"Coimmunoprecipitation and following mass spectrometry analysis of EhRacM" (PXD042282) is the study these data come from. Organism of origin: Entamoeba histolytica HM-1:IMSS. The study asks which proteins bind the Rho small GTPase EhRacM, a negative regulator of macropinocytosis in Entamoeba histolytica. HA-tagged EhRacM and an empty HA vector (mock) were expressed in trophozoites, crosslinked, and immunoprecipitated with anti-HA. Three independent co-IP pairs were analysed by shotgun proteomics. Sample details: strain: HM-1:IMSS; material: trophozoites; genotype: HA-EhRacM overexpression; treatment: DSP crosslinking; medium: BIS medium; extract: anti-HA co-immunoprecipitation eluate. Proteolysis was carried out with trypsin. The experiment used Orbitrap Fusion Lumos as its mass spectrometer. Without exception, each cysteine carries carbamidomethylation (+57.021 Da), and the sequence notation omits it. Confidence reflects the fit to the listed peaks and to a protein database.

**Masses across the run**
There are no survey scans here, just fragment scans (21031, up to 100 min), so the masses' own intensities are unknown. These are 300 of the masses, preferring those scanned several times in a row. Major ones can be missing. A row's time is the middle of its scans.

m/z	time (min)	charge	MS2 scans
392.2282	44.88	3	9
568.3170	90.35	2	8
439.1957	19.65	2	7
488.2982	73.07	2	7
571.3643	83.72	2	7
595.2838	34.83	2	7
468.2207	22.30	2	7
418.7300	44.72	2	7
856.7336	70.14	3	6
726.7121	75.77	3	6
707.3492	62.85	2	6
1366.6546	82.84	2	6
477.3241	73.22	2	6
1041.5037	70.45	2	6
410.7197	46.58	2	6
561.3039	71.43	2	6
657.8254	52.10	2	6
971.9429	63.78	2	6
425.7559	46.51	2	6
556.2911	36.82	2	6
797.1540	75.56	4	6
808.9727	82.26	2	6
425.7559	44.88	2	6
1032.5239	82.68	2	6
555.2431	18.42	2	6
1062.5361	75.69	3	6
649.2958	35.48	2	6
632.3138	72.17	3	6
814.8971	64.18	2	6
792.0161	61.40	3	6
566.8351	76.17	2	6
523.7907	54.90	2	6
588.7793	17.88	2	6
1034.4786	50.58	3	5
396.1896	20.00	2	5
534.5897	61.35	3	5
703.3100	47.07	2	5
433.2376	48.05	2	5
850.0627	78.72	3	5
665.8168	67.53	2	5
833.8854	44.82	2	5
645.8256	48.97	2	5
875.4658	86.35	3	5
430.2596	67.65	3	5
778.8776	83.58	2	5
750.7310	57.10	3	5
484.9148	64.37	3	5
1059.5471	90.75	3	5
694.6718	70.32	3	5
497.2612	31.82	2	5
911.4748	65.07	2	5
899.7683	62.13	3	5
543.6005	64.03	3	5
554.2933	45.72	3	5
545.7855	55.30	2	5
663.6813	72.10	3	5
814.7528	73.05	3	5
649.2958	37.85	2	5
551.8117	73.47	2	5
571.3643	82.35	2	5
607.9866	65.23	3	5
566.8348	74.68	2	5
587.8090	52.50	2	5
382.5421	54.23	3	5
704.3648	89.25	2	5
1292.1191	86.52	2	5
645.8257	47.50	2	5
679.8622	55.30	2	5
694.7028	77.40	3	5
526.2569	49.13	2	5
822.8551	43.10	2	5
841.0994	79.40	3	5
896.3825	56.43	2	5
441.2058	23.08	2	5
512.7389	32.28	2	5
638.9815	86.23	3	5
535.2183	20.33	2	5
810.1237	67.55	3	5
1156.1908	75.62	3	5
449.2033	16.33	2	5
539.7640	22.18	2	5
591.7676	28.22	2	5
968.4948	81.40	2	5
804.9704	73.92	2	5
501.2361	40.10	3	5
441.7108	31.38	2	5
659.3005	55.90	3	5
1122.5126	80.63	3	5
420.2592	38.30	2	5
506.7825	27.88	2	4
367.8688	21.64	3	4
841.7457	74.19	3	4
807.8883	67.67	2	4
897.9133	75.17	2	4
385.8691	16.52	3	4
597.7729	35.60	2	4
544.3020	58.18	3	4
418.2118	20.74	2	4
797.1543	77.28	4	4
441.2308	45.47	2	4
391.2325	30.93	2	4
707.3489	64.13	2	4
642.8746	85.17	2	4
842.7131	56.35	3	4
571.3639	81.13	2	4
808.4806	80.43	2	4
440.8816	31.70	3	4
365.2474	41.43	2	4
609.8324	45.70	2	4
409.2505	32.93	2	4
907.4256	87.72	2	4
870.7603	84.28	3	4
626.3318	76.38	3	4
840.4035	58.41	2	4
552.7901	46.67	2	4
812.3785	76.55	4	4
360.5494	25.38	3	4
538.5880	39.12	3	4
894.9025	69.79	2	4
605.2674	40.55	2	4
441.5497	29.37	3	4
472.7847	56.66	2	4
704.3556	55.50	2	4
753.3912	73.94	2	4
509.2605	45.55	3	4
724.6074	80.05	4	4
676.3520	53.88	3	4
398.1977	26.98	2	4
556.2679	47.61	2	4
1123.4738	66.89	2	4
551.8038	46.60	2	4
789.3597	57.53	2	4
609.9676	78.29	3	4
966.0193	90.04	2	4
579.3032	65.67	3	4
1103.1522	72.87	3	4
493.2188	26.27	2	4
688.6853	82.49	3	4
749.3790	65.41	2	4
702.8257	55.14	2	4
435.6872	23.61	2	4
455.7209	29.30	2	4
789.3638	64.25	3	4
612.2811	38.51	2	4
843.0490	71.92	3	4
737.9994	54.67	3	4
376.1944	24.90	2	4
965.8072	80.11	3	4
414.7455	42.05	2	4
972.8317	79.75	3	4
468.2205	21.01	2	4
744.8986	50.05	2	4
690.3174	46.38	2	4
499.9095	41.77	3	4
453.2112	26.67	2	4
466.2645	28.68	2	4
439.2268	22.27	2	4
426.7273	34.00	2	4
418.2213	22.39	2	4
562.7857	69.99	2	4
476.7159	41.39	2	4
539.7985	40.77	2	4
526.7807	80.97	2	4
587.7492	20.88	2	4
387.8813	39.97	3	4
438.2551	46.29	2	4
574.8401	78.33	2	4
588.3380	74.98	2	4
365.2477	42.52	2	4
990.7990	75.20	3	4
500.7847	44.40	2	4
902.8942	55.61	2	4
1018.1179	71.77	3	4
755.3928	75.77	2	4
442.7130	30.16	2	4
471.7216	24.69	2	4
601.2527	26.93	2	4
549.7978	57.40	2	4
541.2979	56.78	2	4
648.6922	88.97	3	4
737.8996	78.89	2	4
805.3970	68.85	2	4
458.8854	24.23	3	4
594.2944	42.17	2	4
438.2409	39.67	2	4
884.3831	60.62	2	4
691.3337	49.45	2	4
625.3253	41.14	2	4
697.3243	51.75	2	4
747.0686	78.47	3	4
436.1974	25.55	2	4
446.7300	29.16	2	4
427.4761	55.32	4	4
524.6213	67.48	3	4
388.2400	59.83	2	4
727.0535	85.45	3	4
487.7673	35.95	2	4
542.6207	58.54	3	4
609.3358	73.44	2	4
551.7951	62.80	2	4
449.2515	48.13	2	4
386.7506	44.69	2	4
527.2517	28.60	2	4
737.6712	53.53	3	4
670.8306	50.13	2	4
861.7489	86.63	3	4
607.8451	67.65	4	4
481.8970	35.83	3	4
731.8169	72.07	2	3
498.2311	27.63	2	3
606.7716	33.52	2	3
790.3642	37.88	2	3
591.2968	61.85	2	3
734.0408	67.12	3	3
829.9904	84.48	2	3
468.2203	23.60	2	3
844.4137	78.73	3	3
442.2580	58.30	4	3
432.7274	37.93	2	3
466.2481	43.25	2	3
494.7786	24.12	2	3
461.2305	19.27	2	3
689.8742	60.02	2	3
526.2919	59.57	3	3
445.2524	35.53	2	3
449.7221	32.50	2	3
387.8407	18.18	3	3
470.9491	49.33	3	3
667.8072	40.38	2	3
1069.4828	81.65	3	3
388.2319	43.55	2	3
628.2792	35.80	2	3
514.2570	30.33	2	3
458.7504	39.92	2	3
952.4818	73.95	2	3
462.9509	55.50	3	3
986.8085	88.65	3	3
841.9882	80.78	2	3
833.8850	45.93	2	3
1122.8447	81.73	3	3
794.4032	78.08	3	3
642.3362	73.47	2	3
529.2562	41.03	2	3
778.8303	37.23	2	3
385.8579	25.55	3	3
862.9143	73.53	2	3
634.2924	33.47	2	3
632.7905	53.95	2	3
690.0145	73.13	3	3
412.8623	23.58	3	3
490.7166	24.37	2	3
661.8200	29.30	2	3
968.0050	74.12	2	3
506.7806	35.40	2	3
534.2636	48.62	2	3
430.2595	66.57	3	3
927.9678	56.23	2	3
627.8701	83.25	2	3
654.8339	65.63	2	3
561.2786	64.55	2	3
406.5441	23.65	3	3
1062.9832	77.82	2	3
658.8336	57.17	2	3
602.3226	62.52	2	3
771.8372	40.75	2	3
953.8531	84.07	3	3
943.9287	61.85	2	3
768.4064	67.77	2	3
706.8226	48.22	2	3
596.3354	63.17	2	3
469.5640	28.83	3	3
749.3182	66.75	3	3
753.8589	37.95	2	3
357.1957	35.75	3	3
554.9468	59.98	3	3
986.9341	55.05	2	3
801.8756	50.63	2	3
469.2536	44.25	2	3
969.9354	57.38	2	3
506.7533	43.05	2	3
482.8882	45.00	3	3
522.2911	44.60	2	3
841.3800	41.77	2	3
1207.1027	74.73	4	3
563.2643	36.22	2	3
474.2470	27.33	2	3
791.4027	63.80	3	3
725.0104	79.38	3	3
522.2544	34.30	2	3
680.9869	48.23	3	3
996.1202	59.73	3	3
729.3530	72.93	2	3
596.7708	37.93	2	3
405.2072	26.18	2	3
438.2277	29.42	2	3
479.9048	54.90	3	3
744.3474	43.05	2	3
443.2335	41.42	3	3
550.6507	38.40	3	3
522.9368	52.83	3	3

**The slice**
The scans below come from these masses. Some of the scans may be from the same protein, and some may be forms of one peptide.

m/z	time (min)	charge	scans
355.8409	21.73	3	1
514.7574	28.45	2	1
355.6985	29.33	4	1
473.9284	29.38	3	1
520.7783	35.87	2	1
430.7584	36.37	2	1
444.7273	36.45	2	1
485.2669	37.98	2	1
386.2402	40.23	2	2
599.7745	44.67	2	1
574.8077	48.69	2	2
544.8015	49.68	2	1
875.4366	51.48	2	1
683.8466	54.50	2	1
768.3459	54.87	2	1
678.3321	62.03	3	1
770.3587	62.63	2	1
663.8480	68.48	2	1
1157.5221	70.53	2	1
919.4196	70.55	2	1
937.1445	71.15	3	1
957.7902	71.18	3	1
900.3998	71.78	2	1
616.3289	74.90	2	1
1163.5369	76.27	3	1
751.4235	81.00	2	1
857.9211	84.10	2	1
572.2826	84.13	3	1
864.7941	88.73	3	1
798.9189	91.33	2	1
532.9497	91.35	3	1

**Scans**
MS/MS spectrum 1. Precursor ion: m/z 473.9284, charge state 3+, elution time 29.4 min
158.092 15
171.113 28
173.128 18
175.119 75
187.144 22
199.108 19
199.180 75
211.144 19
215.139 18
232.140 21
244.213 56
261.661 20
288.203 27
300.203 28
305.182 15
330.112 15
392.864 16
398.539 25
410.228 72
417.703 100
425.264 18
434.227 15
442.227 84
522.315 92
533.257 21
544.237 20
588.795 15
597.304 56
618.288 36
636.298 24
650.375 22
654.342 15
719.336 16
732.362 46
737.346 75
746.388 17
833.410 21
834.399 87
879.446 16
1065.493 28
Ion assignments: 175.119 is y1; 288.203 is y2; 425.264 is y3; 522.315 is y4; 261.661 is y4 2+; 650.375 is y5; 879.446 is y7; 533.257 is y9 2+; 597.304 is y10 2+; 398.539 is y10 3+; 158.092 is y1-NH3; 588.795 is y10-NH3 2+; 199.180 is a2
First choice: ILKGENDQPHLR (prob. 99%)

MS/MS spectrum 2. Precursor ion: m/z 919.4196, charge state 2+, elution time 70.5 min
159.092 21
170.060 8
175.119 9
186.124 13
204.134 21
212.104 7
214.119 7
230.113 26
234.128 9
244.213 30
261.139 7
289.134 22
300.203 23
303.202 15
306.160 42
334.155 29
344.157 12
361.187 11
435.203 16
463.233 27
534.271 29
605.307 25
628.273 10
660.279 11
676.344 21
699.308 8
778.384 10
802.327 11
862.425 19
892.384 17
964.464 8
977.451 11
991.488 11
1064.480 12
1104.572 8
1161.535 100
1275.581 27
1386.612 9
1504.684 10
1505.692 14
Ion assignments: 204.134 is y2; 303.202 is y3; 463.233 is y4; 534.271 is y5; 605.307 is y6; 676.344 is y7; 862.425 is y8; 977.451 is y9; 1064.480 is y10; 1161.535 is y11; 1275.581 is y12; 1504.684 is y14; 334.155 is b2; 435.203 is b3; 186.124 is y2-H2O; 1386.612 is y13-NH3; 660.279 is b5-NH3; 306.160 is a2; 212.104 is int. NP; 214.119 is int. AAA; 230.113 is int. TQ; 344.157 is int. TQN; 628.273 is int. PSDWAA; 159.092 is immonium W; 1505.692 is y14 isotope
First choice: WFTQNPSDWAAACVGK (prob. 99%)

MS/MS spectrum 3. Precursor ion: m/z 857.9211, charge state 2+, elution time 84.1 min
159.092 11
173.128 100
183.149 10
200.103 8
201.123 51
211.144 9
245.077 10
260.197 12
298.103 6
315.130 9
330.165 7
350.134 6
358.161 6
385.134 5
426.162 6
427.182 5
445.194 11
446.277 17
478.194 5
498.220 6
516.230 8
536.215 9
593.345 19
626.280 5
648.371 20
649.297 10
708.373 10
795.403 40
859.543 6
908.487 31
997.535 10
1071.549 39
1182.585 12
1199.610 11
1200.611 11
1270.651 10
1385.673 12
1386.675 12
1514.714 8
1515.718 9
Ion assignments: 260.197 is y2; 446.277 is y3; 593.345 is y4; 708.373 is y5; 795.403 is y6; 908.487 is y7; 1071.549 is y8; 1199.610 is y9; 1270.651 is y10; 1385.673 is y11; 1514.714 is y12; 201.123 is b2; 330.165 is b3; 445.194 is b4; 516.230 is b5; 1182.585 is y9-NH3; 427.182 is b4-H2O; 498.220 is b5-H2O; 626.280 is b6-H2O; 173.128 is a2; 200.103 is int. AQ; 245.077 is int. ED; 315.130 is int. DAQ; 350.134 is int. SDF; 358.161 is int. LED; 478.194 is int. DAQY; 536.215 is int. SDFW; 159.092 is immonium W; 1200.611 is y9 isotope; 1386.675 is y11 isotope; 1515.718 is y12 isotope
First choice: SLEDAQYISDFWLK (prob. 99%)

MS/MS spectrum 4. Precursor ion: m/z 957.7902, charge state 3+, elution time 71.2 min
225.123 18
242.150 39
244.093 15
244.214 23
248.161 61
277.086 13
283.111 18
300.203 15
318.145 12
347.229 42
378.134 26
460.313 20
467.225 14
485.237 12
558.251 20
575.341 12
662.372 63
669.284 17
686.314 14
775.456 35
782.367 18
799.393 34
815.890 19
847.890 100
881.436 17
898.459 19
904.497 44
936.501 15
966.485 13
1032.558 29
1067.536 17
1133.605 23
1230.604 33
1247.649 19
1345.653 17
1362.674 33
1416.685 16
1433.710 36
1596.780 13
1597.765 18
Ion assignments: 248.161 is y2; 347.229 is y3; 460.313 is y4; 575.341 is y5; 662.372 is y6; 775.456 is y7; 904.497 is y8; 1032.558 is y9; 1133.605 is y10; 1247.649 is y11; 1362.674 is y12; 1433.710 is y13; 1596.780 is y14; 242.150 is b2; 485.237 is b4; 686.314 is b6; 799.393 is b7; 898.459 is b8; 1345.653 is y12-NH3; 1416.685 is y13-NH3; 225.123 is b2-NH3; 467.225 is b4-H2O; 669.284 is b6-NH3; 782.367 is b7-NH3; 881.436 is b8-NH3; 244.093 is int. QD; 277.086 is int. EM(+15.99); 378.134 is int. TEM(+15.99)
First choice: LQDQSNLVTEM(+15.99)YADNTQEISDIVTK (prob. 99%)
Further peaks fit a co-eluting peptide: GYPGYM(+15.99)YTDLASIYER [z=2] - 318.145 is b3; 966.485 is y8; 1067.536 is y9; 1230.604 is y10

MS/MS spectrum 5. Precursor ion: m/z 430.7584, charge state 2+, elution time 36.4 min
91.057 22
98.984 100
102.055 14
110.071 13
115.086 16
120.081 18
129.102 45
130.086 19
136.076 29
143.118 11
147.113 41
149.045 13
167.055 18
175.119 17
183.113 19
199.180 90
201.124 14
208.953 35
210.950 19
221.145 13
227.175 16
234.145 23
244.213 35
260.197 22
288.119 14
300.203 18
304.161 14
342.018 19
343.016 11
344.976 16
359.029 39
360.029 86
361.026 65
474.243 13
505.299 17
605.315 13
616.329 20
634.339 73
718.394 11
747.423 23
Ion assignments: 147.113 is y1; 234.145 is y2; 505.299 is y5; 634.339 is y6; 747.423 is y7; 227.175 is b2; 129.102 is y1-H2O; 130.086 is y1-NH3; 616.329 is y6-H2O; 199.180 is a2; 288.119 is int. EGT; 102.055 is immonium E
First choice: LIEGTLSK (prob. 99%)

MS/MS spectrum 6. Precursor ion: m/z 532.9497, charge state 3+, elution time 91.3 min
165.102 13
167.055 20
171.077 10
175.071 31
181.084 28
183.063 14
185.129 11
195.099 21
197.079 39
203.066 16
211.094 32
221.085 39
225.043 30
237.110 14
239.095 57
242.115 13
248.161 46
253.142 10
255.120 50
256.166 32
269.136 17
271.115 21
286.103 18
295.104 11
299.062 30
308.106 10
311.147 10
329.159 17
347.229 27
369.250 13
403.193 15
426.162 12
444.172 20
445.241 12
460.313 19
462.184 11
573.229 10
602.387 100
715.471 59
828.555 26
Ion assignments: 248.161 is y2; 347.229 is y3; 460.313 is y4; 602.387 is y6; 715.471 is y7; 828.555 is y8; 203.066 is b2; 462.184 is b5; 286.103 is b3-H2O; 444.172 is b5-H2O; 175.071 is a2; 256.166 is int. LAA; 369.250 is int. LLAA
First choice: DSTSAFCLLAALVTK (prob. 99%)

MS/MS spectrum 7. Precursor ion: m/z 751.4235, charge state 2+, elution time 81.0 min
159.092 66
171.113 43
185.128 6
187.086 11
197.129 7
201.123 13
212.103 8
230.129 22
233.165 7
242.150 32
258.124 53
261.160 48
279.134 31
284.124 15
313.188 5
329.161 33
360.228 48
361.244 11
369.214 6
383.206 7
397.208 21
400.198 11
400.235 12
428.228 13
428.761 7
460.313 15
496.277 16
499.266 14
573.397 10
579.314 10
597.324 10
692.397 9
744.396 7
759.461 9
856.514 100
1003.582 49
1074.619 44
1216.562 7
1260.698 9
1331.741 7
Ion assignments: 361.244 is y3; 460.313 is y4; 573.397 is y5; 759.461 is y7; 856.514 is y8; 428.761 is y8 2+; 1003.582 is y9; 1074.619 is y10; 1260.698 is y11; 1331.741 is y12; 171.113 is b2; 242.150 is b3; 428.228 is b4; 499.266 is b5; 400.235 is a4; 201.123 is int. VT; 230.129 is int. AW-CO; 258.124 is int. AW; 284.124 is int. PGE; 329.161 is int. AWA; 397.208 is int. PGEI; 496.277 is int. PGEIV; 597.324 is int. PGEIVT; 159.092 is immonium W
First choice: AVAWAFPGEIVTIK (prob. 99%)

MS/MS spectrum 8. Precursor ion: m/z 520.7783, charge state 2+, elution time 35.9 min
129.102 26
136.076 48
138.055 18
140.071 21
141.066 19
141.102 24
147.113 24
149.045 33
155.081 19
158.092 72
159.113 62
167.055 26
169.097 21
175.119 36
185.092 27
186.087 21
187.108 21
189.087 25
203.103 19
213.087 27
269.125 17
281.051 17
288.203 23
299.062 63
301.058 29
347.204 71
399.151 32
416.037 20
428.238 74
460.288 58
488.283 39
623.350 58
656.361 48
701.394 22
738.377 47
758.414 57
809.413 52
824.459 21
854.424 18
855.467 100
Ion assignments: 175.119 is y1; 288.203 is y2; 488.283 is y4; 701.394 is y6; 758.414 is y7; 855.467 is y8; 428.238 is y8 2+; 186.087 is b2; 158.092 is a2; 269.125 is int. PGN
First choice: NAPGNVAEIR (prob. 99%)
Further peaks fit a co-eluting peptide: ETADYIATR [z=2] - 347.204 is y3; 460.288 is y4; 623.350 is y5; 738.377 is y6; 809.413 is y7

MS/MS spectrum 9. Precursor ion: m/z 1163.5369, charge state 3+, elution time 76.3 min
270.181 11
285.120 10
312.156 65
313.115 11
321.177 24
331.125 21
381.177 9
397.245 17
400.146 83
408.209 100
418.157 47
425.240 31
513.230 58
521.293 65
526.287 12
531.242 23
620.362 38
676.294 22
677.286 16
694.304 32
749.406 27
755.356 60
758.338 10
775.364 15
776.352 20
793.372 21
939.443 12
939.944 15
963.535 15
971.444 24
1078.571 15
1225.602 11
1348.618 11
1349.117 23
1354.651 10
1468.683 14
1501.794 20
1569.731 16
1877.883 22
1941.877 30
Ion assignments: 321.177 is y3; 408.209 is y4; 521.293 is y5; 620.362 is y6; 749.406 is y7; 963.535 is y9; 1078.571 is y10; 1225.602 is y11; 1354.651 is y12; 1468.683 is y13; 1569.731 is y14; 1941.877 is y17; 971.444 is y17 2+; 1348.618 is y24 2+; 331.125 is b3; 418.157 is b4; 531.242 is b5; 694.304 is b6; 793.372 is b7; 1877.883 is y17-CH4SO; 939.443 is y17-CH4SO 2+; 313.115 is b3-H2O; 400.146 is b4-H2O; 513.230 is b5-H2O; 676.294 is b6-H2O; 775.364 is b7-H2O; 776.352 is b7-NH3; 312.156 is int. VPD; 425.240 is int. PDVI; 526.287 is int. PDVIT; 939.944 is y17-CH4SO 2+ isotope; 1349.117 is y24 2+ isotope
First choice: DTNSIYVPDVITNDPQM(+15.99)TNEM(+15.99)DTLEVISSSK (prob. 99%)

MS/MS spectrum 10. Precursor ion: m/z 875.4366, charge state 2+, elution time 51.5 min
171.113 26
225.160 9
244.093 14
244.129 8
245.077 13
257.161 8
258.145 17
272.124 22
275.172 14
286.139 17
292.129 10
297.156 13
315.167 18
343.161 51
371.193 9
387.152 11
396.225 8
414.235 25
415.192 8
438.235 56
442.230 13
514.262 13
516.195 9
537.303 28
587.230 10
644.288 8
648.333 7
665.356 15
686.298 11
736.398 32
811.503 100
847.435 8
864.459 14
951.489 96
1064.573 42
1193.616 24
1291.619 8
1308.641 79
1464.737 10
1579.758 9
Ion assignments: 275.172 is y2; 438.235 is y3; 537.303 is y4; 665.356 is y5; 736.398 is y6; 864.459 is y7; 951.489 is y8; 1064.573 is y9; 1193.616 is y10; 1308.641 is y11; 1464.737 is y13; 1579.758 is y14; 171.113 is b2; 286.139 is b3; 343.161 is b4; 442.230 is b5; 686.298 is b7; 257.161 is y2-H2O; 648.333 is y5-NH3; 847.435 is y7-NH3; 1291.619 is y11-NH3; 258.145 is a3; 315.167 is a4; 414.235 is a5; 244.093 is int. ADG; 245.077 is int. DE; 272.124 is int. DGV; 292.129 is int. YQ; 387.152 is int. DGVD; 415.192 is int. SQAQ
First choice: VADGVDEISQAQVYQK (prob. 99%)

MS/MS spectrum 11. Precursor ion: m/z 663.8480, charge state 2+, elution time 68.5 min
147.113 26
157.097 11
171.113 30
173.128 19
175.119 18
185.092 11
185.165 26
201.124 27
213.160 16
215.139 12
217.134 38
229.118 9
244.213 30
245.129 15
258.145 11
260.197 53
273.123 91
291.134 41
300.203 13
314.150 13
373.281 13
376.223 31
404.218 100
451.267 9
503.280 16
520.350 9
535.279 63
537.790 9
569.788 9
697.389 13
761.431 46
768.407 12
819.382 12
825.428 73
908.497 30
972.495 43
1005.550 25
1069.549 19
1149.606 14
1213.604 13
Ion assignments: 175.119 is y1; 451.267 is y3; 768.407 is y6; 825.428 is y7; 972.495 is y8; 1069.549 is y9; 535.279 is y9 2+; 1213.604 is y11; 171.113 is b2; 258.145 is b3; 761.431 is y7-CH4SO; 908.497 is y8-CH4SO; 1005.550 is y9-CH4SO; 503.280 is y9-CH4SO 2+; 569.788 is y10-H2O 2+; 1149.606 is y11-CH4SO
First choice: IGSPFGGM(+15.99)IYLR (prob. 99%)

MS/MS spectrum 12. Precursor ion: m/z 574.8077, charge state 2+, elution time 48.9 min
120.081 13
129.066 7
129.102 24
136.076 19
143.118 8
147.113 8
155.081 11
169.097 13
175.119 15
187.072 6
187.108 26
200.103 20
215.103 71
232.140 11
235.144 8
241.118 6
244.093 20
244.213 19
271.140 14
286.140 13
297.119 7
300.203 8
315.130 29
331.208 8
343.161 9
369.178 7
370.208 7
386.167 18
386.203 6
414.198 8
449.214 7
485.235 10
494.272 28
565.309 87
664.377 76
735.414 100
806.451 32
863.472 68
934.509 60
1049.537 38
Ion assignments: 175.119 is y1; 232.140 is y2; 331.208 is y3; 494.272 is y4; 565.309 is y5; 664.377 is y6; 735.414 is y7; 806.451 is y8; 863.472 is y9; 934.509 is y10; 1049.537 is y11; 215.103 is b2; 286.140 is b3; 343.161 is b4; 414.198 is b5; 485.235 is b6; 187.108 is a2; 386.203 is a5; 129.066 is int. AG; 187.072 is int. DA; 200.103 is int. AGA; 244.093 is int. DAG; 271.140 is int. AGAA; 315.130 is int. DAGA; 136.076 is immonium Y
First choice: VDAGAAVAYVGR (prob. 99%)

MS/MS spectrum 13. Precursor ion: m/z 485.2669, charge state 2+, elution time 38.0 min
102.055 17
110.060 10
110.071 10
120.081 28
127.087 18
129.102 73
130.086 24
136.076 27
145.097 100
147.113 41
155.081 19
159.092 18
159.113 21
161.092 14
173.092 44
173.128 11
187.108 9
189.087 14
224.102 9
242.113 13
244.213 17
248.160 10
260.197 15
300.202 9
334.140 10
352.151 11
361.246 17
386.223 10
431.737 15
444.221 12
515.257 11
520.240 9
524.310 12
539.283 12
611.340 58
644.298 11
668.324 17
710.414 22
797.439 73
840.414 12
Ion assignments: 147.113 is y1; 260.197 is y2; 361.246 is y3; 524.310 is y4; 611.340 is y5; 710.414 is y6; 797.439 is y7; 173.092 is b2; 129.102 is y1-H2O; 130.086 is y1-NH3; 155.081 is b2-H2O; 242.113 is b3-H2O; 145.097 is a2; 159.113 is int. SV-CO; 161.092 is int. TS-CO; 187.108 is int. SV; 189.087 is int. TS; 334.140 is int. SYT-H2O; 352.151 is int. SYT; 136.076 is immonium Y
First choice: ATSVSYTIK (prob. 99%)

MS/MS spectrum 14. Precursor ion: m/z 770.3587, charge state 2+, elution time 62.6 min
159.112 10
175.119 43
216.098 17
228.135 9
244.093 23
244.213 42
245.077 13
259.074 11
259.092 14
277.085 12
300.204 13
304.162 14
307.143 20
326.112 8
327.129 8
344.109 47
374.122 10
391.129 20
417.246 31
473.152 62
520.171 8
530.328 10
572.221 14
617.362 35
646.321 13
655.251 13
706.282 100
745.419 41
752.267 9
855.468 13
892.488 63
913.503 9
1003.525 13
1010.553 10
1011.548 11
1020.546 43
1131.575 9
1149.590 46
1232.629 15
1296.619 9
Ion assignments: 175.119 is y1; 304.162 is y2; 417.246 is y3; 530.328 is y4; 617.362 is y5; 745.419 is y6; 892.488 is y7; 1020.546 is y8; 1149.590 is y9; 1296.619 is y10; 244.093 is b2; 391.129 is b3; 520.171 is b4; 1003.525 is y8-NH3; 1131.575 is y9-H2O; 1232.629 is y10-CH4SO; 327.129 is b3-CH4SO; 216.098 is a2; 259.074 is int. EM(+15.99)-H2O; 277.085 is int. EM(+15.99)
First choice: NEM(+15.99)EQFQSILER (prob. 99%)

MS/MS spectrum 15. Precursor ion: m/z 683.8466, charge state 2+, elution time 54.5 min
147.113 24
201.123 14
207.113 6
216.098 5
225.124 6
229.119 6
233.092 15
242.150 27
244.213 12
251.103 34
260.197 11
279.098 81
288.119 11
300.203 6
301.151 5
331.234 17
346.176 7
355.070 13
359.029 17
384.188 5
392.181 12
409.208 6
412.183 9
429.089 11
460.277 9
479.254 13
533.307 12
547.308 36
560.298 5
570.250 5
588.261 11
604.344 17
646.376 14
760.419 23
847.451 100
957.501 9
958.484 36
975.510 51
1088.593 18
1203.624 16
Ion assignments: 147.113 is y1; 260.197 is y2; 331.234 is y3; 460.277 is y4; 547.308 is y5; 646.376 is y6; 760.419 is y7; 847.451 is y8; 975.510 is y9; 1088.593 is y10; 1203.624 is y11; 279.098 is b2; 392.181 is b3; 957.501 is y9-H2O; 958.484 is y9-NH3; 479.254 is y9-H2O 2+; 251.103 is a2; 201.123 is int. DI-CO; 216.098 is int. QS; 229.119 is int. DI; 242.150 is int. IQ; 288.119 is int. SEA; 301.151 is int. SNV
First choice: YDIQSNVSEAIK (prob. 99%)

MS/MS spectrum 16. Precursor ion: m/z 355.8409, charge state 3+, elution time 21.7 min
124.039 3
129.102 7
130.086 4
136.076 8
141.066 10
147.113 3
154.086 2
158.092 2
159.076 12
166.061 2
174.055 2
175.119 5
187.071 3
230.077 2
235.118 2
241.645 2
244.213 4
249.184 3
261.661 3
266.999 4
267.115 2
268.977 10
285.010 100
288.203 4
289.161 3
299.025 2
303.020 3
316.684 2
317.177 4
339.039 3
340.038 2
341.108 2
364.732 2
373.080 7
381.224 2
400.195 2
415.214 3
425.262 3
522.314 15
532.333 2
Relative to scan 1, this peptide measures about 354.26 Da lighter. Shared peaks include that scan's y1, y2, y3, y4 and y4 2+.
Ion assignments: 175.119 is y1; 288.203 is y2; 425.262 is y3; 522.314 is y4; 261.661 is y4 2+; 187.071 is b2; 158.092 is y1-NH3; 317.177 is y5-NH3 2+; 159.076 is a2
First choice: GENDQPHLR (prob. 99%)

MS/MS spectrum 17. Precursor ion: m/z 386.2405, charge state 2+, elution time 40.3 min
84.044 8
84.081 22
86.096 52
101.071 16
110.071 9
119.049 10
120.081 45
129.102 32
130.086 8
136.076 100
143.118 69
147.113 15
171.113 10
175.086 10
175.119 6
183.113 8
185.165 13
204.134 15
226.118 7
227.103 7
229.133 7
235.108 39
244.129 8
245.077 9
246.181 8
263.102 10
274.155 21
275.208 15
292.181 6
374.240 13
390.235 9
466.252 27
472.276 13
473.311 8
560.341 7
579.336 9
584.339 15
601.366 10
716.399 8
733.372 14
Ion assignments: 147.113 is y1; 204.134 is y2; 374.240 is y4; 473.311 is y5; 601.366 is y6; 171.113 is b2; 129.102 is y1-H2O; 130.086 is y1-NH3; 584.339 is y6-NH3; 143.118 is a2; 84.044 is immonium Q-NH3; 84.081 is immonium K-NH3; 86.096 is immonium L/I; 101.071 is immonium Q
First choice: GIQVGIGK (prob. 95%)

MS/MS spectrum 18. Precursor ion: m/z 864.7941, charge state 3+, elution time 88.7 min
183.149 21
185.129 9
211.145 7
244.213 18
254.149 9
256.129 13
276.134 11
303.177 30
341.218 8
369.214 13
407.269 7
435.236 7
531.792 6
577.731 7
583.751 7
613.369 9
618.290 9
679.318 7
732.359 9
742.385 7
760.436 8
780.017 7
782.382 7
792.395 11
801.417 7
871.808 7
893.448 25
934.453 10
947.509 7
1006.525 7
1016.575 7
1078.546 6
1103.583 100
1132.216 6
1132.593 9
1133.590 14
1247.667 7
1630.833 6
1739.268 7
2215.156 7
Ion assignments: 303.177 is y2; 679.318 is y5; 792.395 is y6; 893.448 is y7; 1006.525 is y8; 1103.583 is y9; 185.129 is b2; 254.149 is b3-H2O; 732.359 is b7-NH3; 183.149 is int. IP-CO; 211.145 is int. IP
First choice: AISISNYAVTLENIPITLNFDQR (prob. 90%)

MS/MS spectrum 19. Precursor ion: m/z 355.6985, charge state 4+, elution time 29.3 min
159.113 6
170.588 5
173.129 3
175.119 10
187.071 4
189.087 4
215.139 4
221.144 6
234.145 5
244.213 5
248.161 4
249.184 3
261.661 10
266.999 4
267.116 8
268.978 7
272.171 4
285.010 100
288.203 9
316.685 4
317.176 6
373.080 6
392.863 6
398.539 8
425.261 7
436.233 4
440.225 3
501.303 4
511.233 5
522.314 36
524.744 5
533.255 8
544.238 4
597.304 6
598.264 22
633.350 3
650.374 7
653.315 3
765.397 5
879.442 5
Same neutral mass as scan 1, at another charge and at about the same time. Recurring here: scan 1's y3, y4, y4 2+, y5, y7, y9 2+, y10 2+ and y10 3+.
Ion assignments: 175.119 is y1; 288.203 is y2; 425.261 is y3; 522.314 is y4; 261.661 is y4 2+; 650.374 is y5; 765.397 is y6; 879.442 is y7; 440.225 is y7 2+; 533.255 is y9 2+; 597.304 is y10 2+; 398.539 is y10 3+; 436.233 is y11 3+; 633.350 is y5-NH3; 317.176 is y5-NH3 2+; 524.744 is y9-NH3 2+
First choice: ILKGENDQPHLR (prob. 99%)

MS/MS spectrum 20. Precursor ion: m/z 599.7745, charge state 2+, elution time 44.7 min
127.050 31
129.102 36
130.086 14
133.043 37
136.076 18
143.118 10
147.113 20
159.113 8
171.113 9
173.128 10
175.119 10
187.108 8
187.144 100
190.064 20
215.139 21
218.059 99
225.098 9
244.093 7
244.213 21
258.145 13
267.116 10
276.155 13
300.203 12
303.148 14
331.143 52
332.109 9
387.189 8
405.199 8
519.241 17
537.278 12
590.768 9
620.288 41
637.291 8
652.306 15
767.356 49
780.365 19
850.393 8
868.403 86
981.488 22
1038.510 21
Ion assignments: 147.113 is y1; 276.155 is y2; 405.199 is y3; 519.241 is y4; 620.288 is y5; 767.356 is y6; 868.403 is y7; 981.488 is y8; 1038.510 is y9; 218.059 is b2; 331.143 is b3; 129.102 is y1-H2O; 130.086 is y1-NH3; 258.145 is y2-H2O; 387.189 is y3-H2O; 850.393 is y7-H2O; 133.043 is a1; 190.064 is a2; 303.148 is a3; 590.768 is precursor-H2O 2+; 143.118 is int. GL-CO; 171.113 is int. GL; 187.144 is int. LT-CO; 215.139 is int. LT; 244.093 is int. NE
First choice: CGLTFTNEEK (prob. 99%)

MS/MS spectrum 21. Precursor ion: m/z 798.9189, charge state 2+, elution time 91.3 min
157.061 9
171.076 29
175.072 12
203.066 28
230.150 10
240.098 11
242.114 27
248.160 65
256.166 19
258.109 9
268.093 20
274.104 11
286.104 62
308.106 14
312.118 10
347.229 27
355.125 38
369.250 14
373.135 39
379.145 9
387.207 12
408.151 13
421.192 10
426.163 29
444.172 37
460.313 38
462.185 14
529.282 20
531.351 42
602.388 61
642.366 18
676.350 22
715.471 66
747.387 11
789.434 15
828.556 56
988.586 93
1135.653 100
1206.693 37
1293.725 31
Same neutral mass as scan 6, at another charge and at about the same time. Shared peaks include scan 6's b2, b5, y2, y3, y4, y6, y7 and y8.
Ion assignments: 248.160 is y2; 347.229 is y3; 460.313 is y4; 531.351 is y5; 602.388 is y6; 715.471 is y7; 828.556 is y8; 988.586 is y9; 1135.653 is y10; 1206.693 is y11; 1293.725 is y12; 203.066 is b2; 462.185 is b5; 230.150 is y2-H2O; 286.104 is b3-H2O; 373.135 is b4-H2O; 444.172 is b5-H2O; 175.072 is a2; 256.166 is int. LAA; 308.106 is int. FC; 369.250 is int. LLAA; 379.145 is int. AFC; 387.207 is int. CLL; 421.192 is int. FCL
First choice: DSTSAFCLLAALVTK (prob. 99%)

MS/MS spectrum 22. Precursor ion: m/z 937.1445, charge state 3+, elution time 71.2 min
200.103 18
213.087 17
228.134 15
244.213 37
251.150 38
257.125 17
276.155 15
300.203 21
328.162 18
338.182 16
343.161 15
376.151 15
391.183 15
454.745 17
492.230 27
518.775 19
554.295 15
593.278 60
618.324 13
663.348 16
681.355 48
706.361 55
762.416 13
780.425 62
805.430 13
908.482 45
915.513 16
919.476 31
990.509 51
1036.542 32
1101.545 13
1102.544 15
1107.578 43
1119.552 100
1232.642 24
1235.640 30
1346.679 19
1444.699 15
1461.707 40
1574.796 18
Ion assignments: 276.155 is y2; 391.183 is y3; 492.230 is y4; 593.278 is y5; 706.361 is y6; 805.430 is y7; 919.476 is y8; 990.509 is y9; 1119.552 is y10; 1232.642 is y11; 1346.679 is y12; 1461.707 is y13; 1574.796 is y14; 251.150 is b2; 338.182 is b3; 681.355 is b6; 780.425 is b7; 908.482 is b8; 454.745 is b8 2+; 1036.542 is b9; 518.775 is b9 2+; 1107.578 is b10; 554.295 is b10 2+; 1235.640 is b11; 618.324 is b11 2+; 1101.545 is y10-H2O; 663.348 is b6-H2O; 762.416 is b7-H2O; 200.103 is int. QA; 228.134 is int. VQ; 257.125 is int. QQ; 328.162 is int. QQA; 343.161 is int. IDN; 1102.544 is y10-H2O isotope
First choice: LHSLTEVQQAQIDNIEANVLTTDEK (prob. 99%)

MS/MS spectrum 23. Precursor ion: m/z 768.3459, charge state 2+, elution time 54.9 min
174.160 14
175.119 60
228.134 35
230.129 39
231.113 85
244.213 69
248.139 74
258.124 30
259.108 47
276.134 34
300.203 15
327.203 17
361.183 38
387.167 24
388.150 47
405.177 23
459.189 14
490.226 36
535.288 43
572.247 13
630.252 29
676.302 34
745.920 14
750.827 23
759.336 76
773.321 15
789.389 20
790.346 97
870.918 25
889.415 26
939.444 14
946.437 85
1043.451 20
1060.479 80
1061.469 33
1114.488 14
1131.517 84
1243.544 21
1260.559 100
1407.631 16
Ion assignments: 175.119 is y1; 361.183 is y3; 490.226 is y4; 676.302 is y5; 790.346 is y6; 889.415 is y7; 946.437 is y8; 1060.479 is y9; 1131.517 is y10; 1260.559 is y11; 1407.631 is y12; 276.134 is b2; 405.177 is b3; 773.321 is y6-NH3; 1043.451 is y9-NH3; 1114.488 is y10-NH3; 1243.544 is y11-NH3; 258.124 is b2-H2O; 259.108 is b2-NH3; 387.167 is b3-H2O; 388.150 is b3-NH3; 459.189 is b4-NH3; 572.247 is b5-H2O; 630.252 is b6-NH3; 248.139 is a2; 759.336 is precursor-H2O 2+
First choice: QFEANGVNWEADR (prob. 99%)

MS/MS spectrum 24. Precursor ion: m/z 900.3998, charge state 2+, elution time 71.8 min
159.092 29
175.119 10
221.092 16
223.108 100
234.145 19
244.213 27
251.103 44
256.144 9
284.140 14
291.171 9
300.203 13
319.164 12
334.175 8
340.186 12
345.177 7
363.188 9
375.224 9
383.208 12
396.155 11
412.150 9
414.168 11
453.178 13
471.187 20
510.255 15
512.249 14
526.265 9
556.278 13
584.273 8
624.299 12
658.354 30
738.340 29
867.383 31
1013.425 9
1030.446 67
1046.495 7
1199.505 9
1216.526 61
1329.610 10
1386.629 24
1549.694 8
Ion assignments: 234.145 is y2; 363.188 is y3; 510.255 is y4; 624.299 is y5; 738.340 is y6; 867.383 is y7; 1030.446 is y8; 1216.526 is y9; 1329.610 is y10; 1386.629 is y11; 1549.694 is y12; 251.103 is b2; 414.168 is b3; 471.187 is b4; 584.273 is b5; 345.177 is y3-H2O; 1013.425 is y8-NH3; 1199.505 is y9-NH3; 396.155 is b3-H2O; 453.178 is b4-H2O; 223.108 is a2; 556.278 is a5; 221.092 is int. YG; 334.175 is int. YGL; 159.092 is immonium W
First choice: SYYGLWYENNFESK (prob. 99%)

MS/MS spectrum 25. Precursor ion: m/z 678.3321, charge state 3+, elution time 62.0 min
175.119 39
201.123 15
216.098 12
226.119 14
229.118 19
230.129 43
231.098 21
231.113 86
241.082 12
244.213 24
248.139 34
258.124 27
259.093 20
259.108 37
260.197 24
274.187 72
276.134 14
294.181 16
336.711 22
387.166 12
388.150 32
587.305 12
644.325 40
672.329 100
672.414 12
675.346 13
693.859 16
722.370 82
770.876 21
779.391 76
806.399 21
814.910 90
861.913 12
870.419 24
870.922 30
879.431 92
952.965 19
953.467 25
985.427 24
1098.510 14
Ion assignments: 175.119 is y1; 274.187 is y2; 672.414 is y5; 336.711 is y5 2+; 587.305 is y9 2+; 644.325 is y10 2+; 693.859 is y11 2+; 722.370 is y12 2+; 779.391 is y13 2+; 814.910 is y14 2+; 879.431 is y15 2+; 952.965 is y16 2+; 276.134 is b2; 770.876 is y13-NH3 2+; 806.399 is y14-NH3 2+; 870.419 is y15-H2O 2+; 870.922 is y15-NH3 2+; 258.124 is b2-H2O; 259.108 is b2-NH3; 387.166 is b3-H2O; 388.150 is b3-NH3; 248.139 is a2; 672.329 is precursor-H2O 3+; 201.123 is int. EV-CO; 229.118 is int. EV; 953.467 is y16 2+ isotope
First choice: QFEANGVNWEADRLEVR (prob. 99%)

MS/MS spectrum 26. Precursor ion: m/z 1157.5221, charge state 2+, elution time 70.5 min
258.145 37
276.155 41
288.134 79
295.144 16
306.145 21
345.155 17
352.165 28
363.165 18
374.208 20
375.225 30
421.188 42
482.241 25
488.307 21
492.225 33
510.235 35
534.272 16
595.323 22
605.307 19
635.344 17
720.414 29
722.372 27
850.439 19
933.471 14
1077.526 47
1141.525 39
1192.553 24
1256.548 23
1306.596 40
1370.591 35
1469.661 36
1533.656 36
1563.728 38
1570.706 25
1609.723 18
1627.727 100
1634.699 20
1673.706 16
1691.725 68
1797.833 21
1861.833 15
Ion assignments: 276.155 is y2; 375.225 is y3; 488.307 is y4; 635.344 is y5; 722.372 is y6; 850.439 is y7; 1141.525 is y10; 1256.548 is y11; 1370.591 is y12; 1533.656 is y13; 1634.699 is y14; 1691.725 is y15; 1861.833 is y17; 306.145 is b3; 510.235 is b5; 258.145 is y2-H2O; 933.471 is y8-CH4SO; 1077.526 is y10-CH4SO; 1192.553 is y11-CH4SO; 1306.596 is y12-CH4SO; 1469.661 is y13-CH4SO; 1570.706 is y14-CH4SO; 1627.727 is y15-CH4SO; 1673.706 is y15-H2O; 1797.833 is y17-CH4SO; 288.134 is b3-H2O; 492.225 is b5-H2O; 605.307 is b6-H2O; 482.241 is a5; 295.144 is int. FF; 352.165 is int. FFG
First choice: ASFFGIGTYNDGSM(+15.99)QSM(+15.99)LVEK (prob. 99%)

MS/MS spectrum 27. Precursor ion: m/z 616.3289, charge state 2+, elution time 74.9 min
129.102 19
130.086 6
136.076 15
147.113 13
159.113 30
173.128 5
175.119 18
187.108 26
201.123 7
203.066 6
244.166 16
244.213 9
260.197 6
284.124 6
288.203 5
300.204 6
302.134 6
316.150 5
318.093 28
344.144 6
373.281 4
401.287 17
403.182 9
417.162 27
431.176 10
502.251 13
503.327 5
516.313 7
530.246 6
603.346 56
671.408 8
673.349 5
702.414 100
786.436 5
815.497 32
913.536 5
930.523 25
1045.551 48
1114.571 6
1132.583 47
Ion assignments: 175.119 is y1; 288.203 is y2; 401.287 is y3; 516.313 is y4; 603.346 is y5; 702.414 is y6; 815.497 is y7; 930.523 is y8; 1045.551 is y9; 1132.583 is y10; 187.108 is b2; 302.134 is b3; 417.162 is b4; 530.246 is b5; 1114.571 is y10-H2O; 284.124 is b3-H2O; 159.113 is a2; 502.251 is a5; 203.066 is int. SD; 316.150 is int. SDL; 318.093 is int. SDD; 344.144 is int. DDI; 431.176 is int. SDDI
First choice: VSDDIVSDLLR (prob. 99%)
Further peaks fit a co-eluting peptide: KNETVTLM(+15.99)EIVNTLPK [z=3] - 147.113 is y1; 244.166 is y2; 671.408 is y6; 673.349 is b6; 786.436 is b7; 913.536 is y8

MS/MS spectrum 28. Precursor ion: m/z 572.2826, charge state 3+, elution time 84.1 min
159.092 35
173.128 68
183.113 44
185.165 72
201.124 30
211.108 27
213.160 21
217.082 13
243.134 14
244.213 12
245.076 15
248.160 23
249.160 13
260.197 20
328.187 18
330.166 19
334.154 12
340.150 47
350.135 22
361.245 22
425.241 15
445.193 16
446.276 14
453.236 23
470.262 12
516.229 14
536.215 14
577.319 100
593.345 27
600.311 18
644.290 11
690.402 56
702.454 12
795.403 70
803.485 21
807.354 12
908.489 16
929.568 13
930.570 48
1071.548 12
The same neutral mass as scan 3, at another charge and at about the same time. The peaks in common include scan 3's b4, b5, y2, y3, y4, y6, y7 and y8.
Ion assignments: 260.197 is y2; 446.276 is y3; 593.345 is y4; 795.403 is y6; 908.489 is y7; 1071.548 is y8; 600.311 is y9 2+; 201.124 is b2; 330.166 is b3; 445.193 is b4; 516.229 is b5; 644.290 is b6; 807.354 is b7; 183.113 is b2-H2O; 173.128 is a2; 350.135 is int. SDF; 536.215 is int. SDFW; 159.092 is immonium W
First choice: SLEDAQYISDFWLK (prob. 99%)

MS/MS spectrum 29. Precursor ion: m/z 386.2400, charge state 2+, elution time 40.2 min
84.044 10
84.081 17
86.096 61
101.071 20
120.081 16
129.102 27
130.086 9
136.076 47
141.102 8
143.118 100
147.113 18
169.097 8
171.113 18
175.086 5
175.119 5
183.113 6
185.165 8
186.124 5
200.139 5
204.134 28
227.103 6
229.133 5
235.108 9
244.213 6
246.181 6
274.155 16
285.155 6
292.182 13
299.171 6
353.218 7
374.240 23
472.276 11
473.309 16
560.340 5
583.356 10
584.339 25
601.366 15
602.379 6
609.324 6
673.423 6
The same precursor as scan 17 and at about the same time. Recurring here: scan 17's b2, y1, y2, y4, y5 and y6.
Ion assignments: 147.113 is y1; 204.134 is y2; 374.240 is y4; 473.309 is y5; 601.366 is y6; 171.113 is b2; 299.171 is b3; 129.102 is y1-H2O; 130.086 is y1-NH3; 186.124 is y2-H2O; 584.339 is y6-NH3; 143.118 is a2; 285.155 is int. QVG; 84.044 is immonium Q-NH3; 84.081 is immonium K-NH3; 86.096 is immonium L/I; 101.071 is immonium Q
First choice: GIQVGIGK (prob. 99%)

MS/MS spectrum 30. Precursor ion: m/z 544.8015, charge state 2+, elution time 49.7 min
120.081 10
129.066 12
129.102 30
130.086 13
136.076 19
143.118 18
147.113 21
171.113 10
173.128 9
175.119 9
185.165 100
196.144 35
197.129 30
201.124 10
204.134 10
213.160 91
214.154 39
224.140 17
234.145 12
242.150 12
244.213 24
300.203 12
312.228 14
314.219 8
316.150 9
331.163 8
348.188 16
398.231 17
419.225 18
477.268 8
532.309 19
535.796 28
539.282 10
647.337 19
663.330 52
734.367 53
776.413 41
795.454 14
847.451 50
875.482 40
Ion assignments: 147.113 is y1; 234.145 is y2; 348.188 is y3; 419.225 is y4; 532.309 is y5; 647.337 is y6; 734.367 is y7; 847.451 is y8; 242.150 is b2; 129.102 is y1-H2O; 130.086 is y1-NH3; 331.163 is y3-NH3; 224.140 is b2-H2O; 539.282 is b5-H2O; 214.154 is a2; 535.796 is precursor-H2O 2+; 316.150 is int. LSD
First choice: QILSDLANSK (prob. 99%)
Further peaks fit a co-eluting peptide: VLVIGESSVGK [z=2] - 204.134 is y2; 213.160 is b2; 312.228 is b3; 477.268 is y5; 663.330 is y7; 776.413 is y8; 875.482 is y9

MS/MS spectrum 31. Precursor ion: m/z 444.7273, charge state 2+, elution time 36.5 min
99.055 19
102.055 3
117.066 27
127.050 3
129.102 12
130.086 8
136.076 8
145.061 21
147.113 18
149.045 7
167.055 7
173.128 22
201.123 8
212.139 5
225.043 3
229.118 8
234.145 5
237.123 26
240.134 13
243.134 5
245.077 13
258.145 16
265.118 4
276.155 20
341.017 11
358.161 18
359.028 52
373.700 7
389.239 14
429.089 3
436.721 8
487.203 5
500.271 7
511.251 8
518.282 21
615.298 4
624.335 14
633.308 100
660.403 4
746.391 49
Ion assignments: 147.113 is y1; 234.145 is y2; 511.251 is y5; 624.335 is y6; 265.118 is b2; 129.102 is y1-H2O; 130.086 is y1-NH3; 237.123 is a2; 136.076 is immonium Y
First choice: TYLGGYSK (prob. 90%)

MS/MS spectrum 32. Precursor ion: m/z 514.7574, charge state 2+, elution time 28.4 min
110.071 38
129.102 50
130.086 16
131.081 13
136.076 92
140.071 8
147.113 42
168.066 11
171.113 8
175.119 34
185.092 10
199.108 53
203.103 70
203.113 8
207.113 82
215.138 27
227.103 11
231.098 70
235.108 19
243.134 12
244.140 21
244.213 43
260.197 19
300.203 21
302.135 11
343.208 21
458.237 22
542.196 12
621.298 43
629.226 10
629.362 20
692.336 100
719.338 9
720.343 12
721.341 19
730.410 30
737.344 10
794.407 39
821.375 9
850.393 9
Ion assignments: 147.113 is y1; 260.197 is y2; 794.407 is y7; 235.108 is b2; 129.102 is y1-H2O; 130.086 is y1-NH3; 629.362 is y6-CH4SO; 730.410 is y7-CH4SO; 207.113 is a2; 136.076 is immonium Y
First choice: AYTSM(+15.99)QALK (prob. 55%); or something else (prob. 45%)

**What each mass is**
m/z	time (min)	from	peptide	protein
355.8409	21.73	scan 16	GENDQPHLR	EHI_015380
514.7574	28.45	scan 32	AYTSM(+15.99)QALK (uncertain)	Importin beta-3 family protein, putative (C4LXC2), if the peptide is right
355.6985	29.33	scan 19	ILKGENDQPHLR	EHI_015380
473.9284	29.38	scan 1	ILKGENDQPHLR	EHI_015380
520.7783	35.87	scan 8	NAPGNVAEIR	EHI_015380
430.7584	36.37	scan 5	LIEGTLSK	t-SNARE coiled-coil homology domain-containing protein (A0A8U0WPX7)
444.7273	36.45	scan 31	TYLGGYSK	EHI_015380
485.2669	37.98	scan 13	ATSVSYTIK	EHI_015380
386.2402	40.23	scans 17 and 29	GIQVGIGK	EHI_015380
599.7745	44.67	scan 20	CGLTFTNEEK	EHI_015380
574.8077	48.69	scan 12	VDAGAAVAYVGR	EHI_015380
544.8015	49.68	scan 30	QILSDLANSK	t-SNARE coiled-coil homology domain-containing protein (A0A8U0WPX7)
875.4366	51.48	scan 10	VADGVDEISQAQVYQK	t-SNARE coiled-coil homology domain-containing protein (A0A8U0WPX7)
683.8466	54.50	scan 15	YDIQSNVSEAIK	EHI_015380
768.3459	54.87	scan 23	QFEANGVNWEADR	EHI_015380
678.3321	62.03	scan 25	QFEANGVNWEADRLEVR	EHI_015380
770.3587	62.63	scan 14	NEM(+15.99)EQFQSILER	t-SNARE coiled-coil homology domain-containing protein (A0A8U0WPX7)
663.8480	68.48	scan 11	IGSPFGGM(+15.99)IYLR	EHI_015380
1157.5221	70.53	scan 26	ASFFGIGTYNDGSM(+15.99)QSM(+15.99)LVEK	EHI_015380
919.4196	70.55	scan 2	WFTQNPSDWAAACVGK	EHI_015380
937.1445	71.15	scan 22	LHSLTEVQQAQIDNIEANVLTTDEK	t-SNARE coiled-coil homology domain-containing protein (A0A8U0WPX7)
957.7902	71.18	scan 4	LQDQSNLVTEM(+15.99)YADNTQEISDIVTK	t-SNARE coiled-coil homology domain-containing protein (A0A8U0WPX7)
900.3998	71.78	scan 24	SYYGLWYENNFESK	EHI_015380
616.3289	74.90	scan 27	VSDDIVSDLLR	Importin beta-3 family protein, putative (C4LXC2)
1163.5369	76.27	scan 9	DTNSIYVPDVITNDPQM(+15.99)TNEM(+15.99)DTLEVISSSK	EHI_015380
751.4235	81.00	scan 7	AVAWAFPGEIVTIK	EHI_015380
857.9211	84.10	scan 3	SLEDAQYISDFWLK	EHI_015380
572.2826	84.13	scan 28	SLEDAQYISDFWLK	EHI_015380
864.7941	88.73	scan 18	AISISNYAVTLENIPITLNFDQR	EHI_015380
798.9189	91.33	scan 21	DSTSAFCLLAALVTK	EHI_015380
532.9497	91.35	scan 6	DSTSAFCLLAALVTK	EHI_015380

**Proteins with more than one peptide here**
- Scans 1, 2, 3, 6, 7, 8, 9, 11, 12, 13, 15, 16, 17, 18, 19, 20, 21, 23, 24, 25, 26, 28, 29 and 31: 20 peptides of Antigenic protein P1 (EHI_015380, P20302). These scans cover residues 41-71, 92-101, 136-152, 164-177, 186-193, 238-249, 287-296, 311-375, 452-463, 483-496, 502-516, 528-539, 587-595, 684-704 and 743-750 of its 1113 residues.
- Scans 4, 5, 10, 14, 22 and 30: 6 peptides of t-SNARE coiled-coil homology domain-containing protein (EHI_021410, A0A8U0WPX7). These scans cover residues 7-16, 18-25, 47-58, 119-143 and 154-194 of its 232 residues.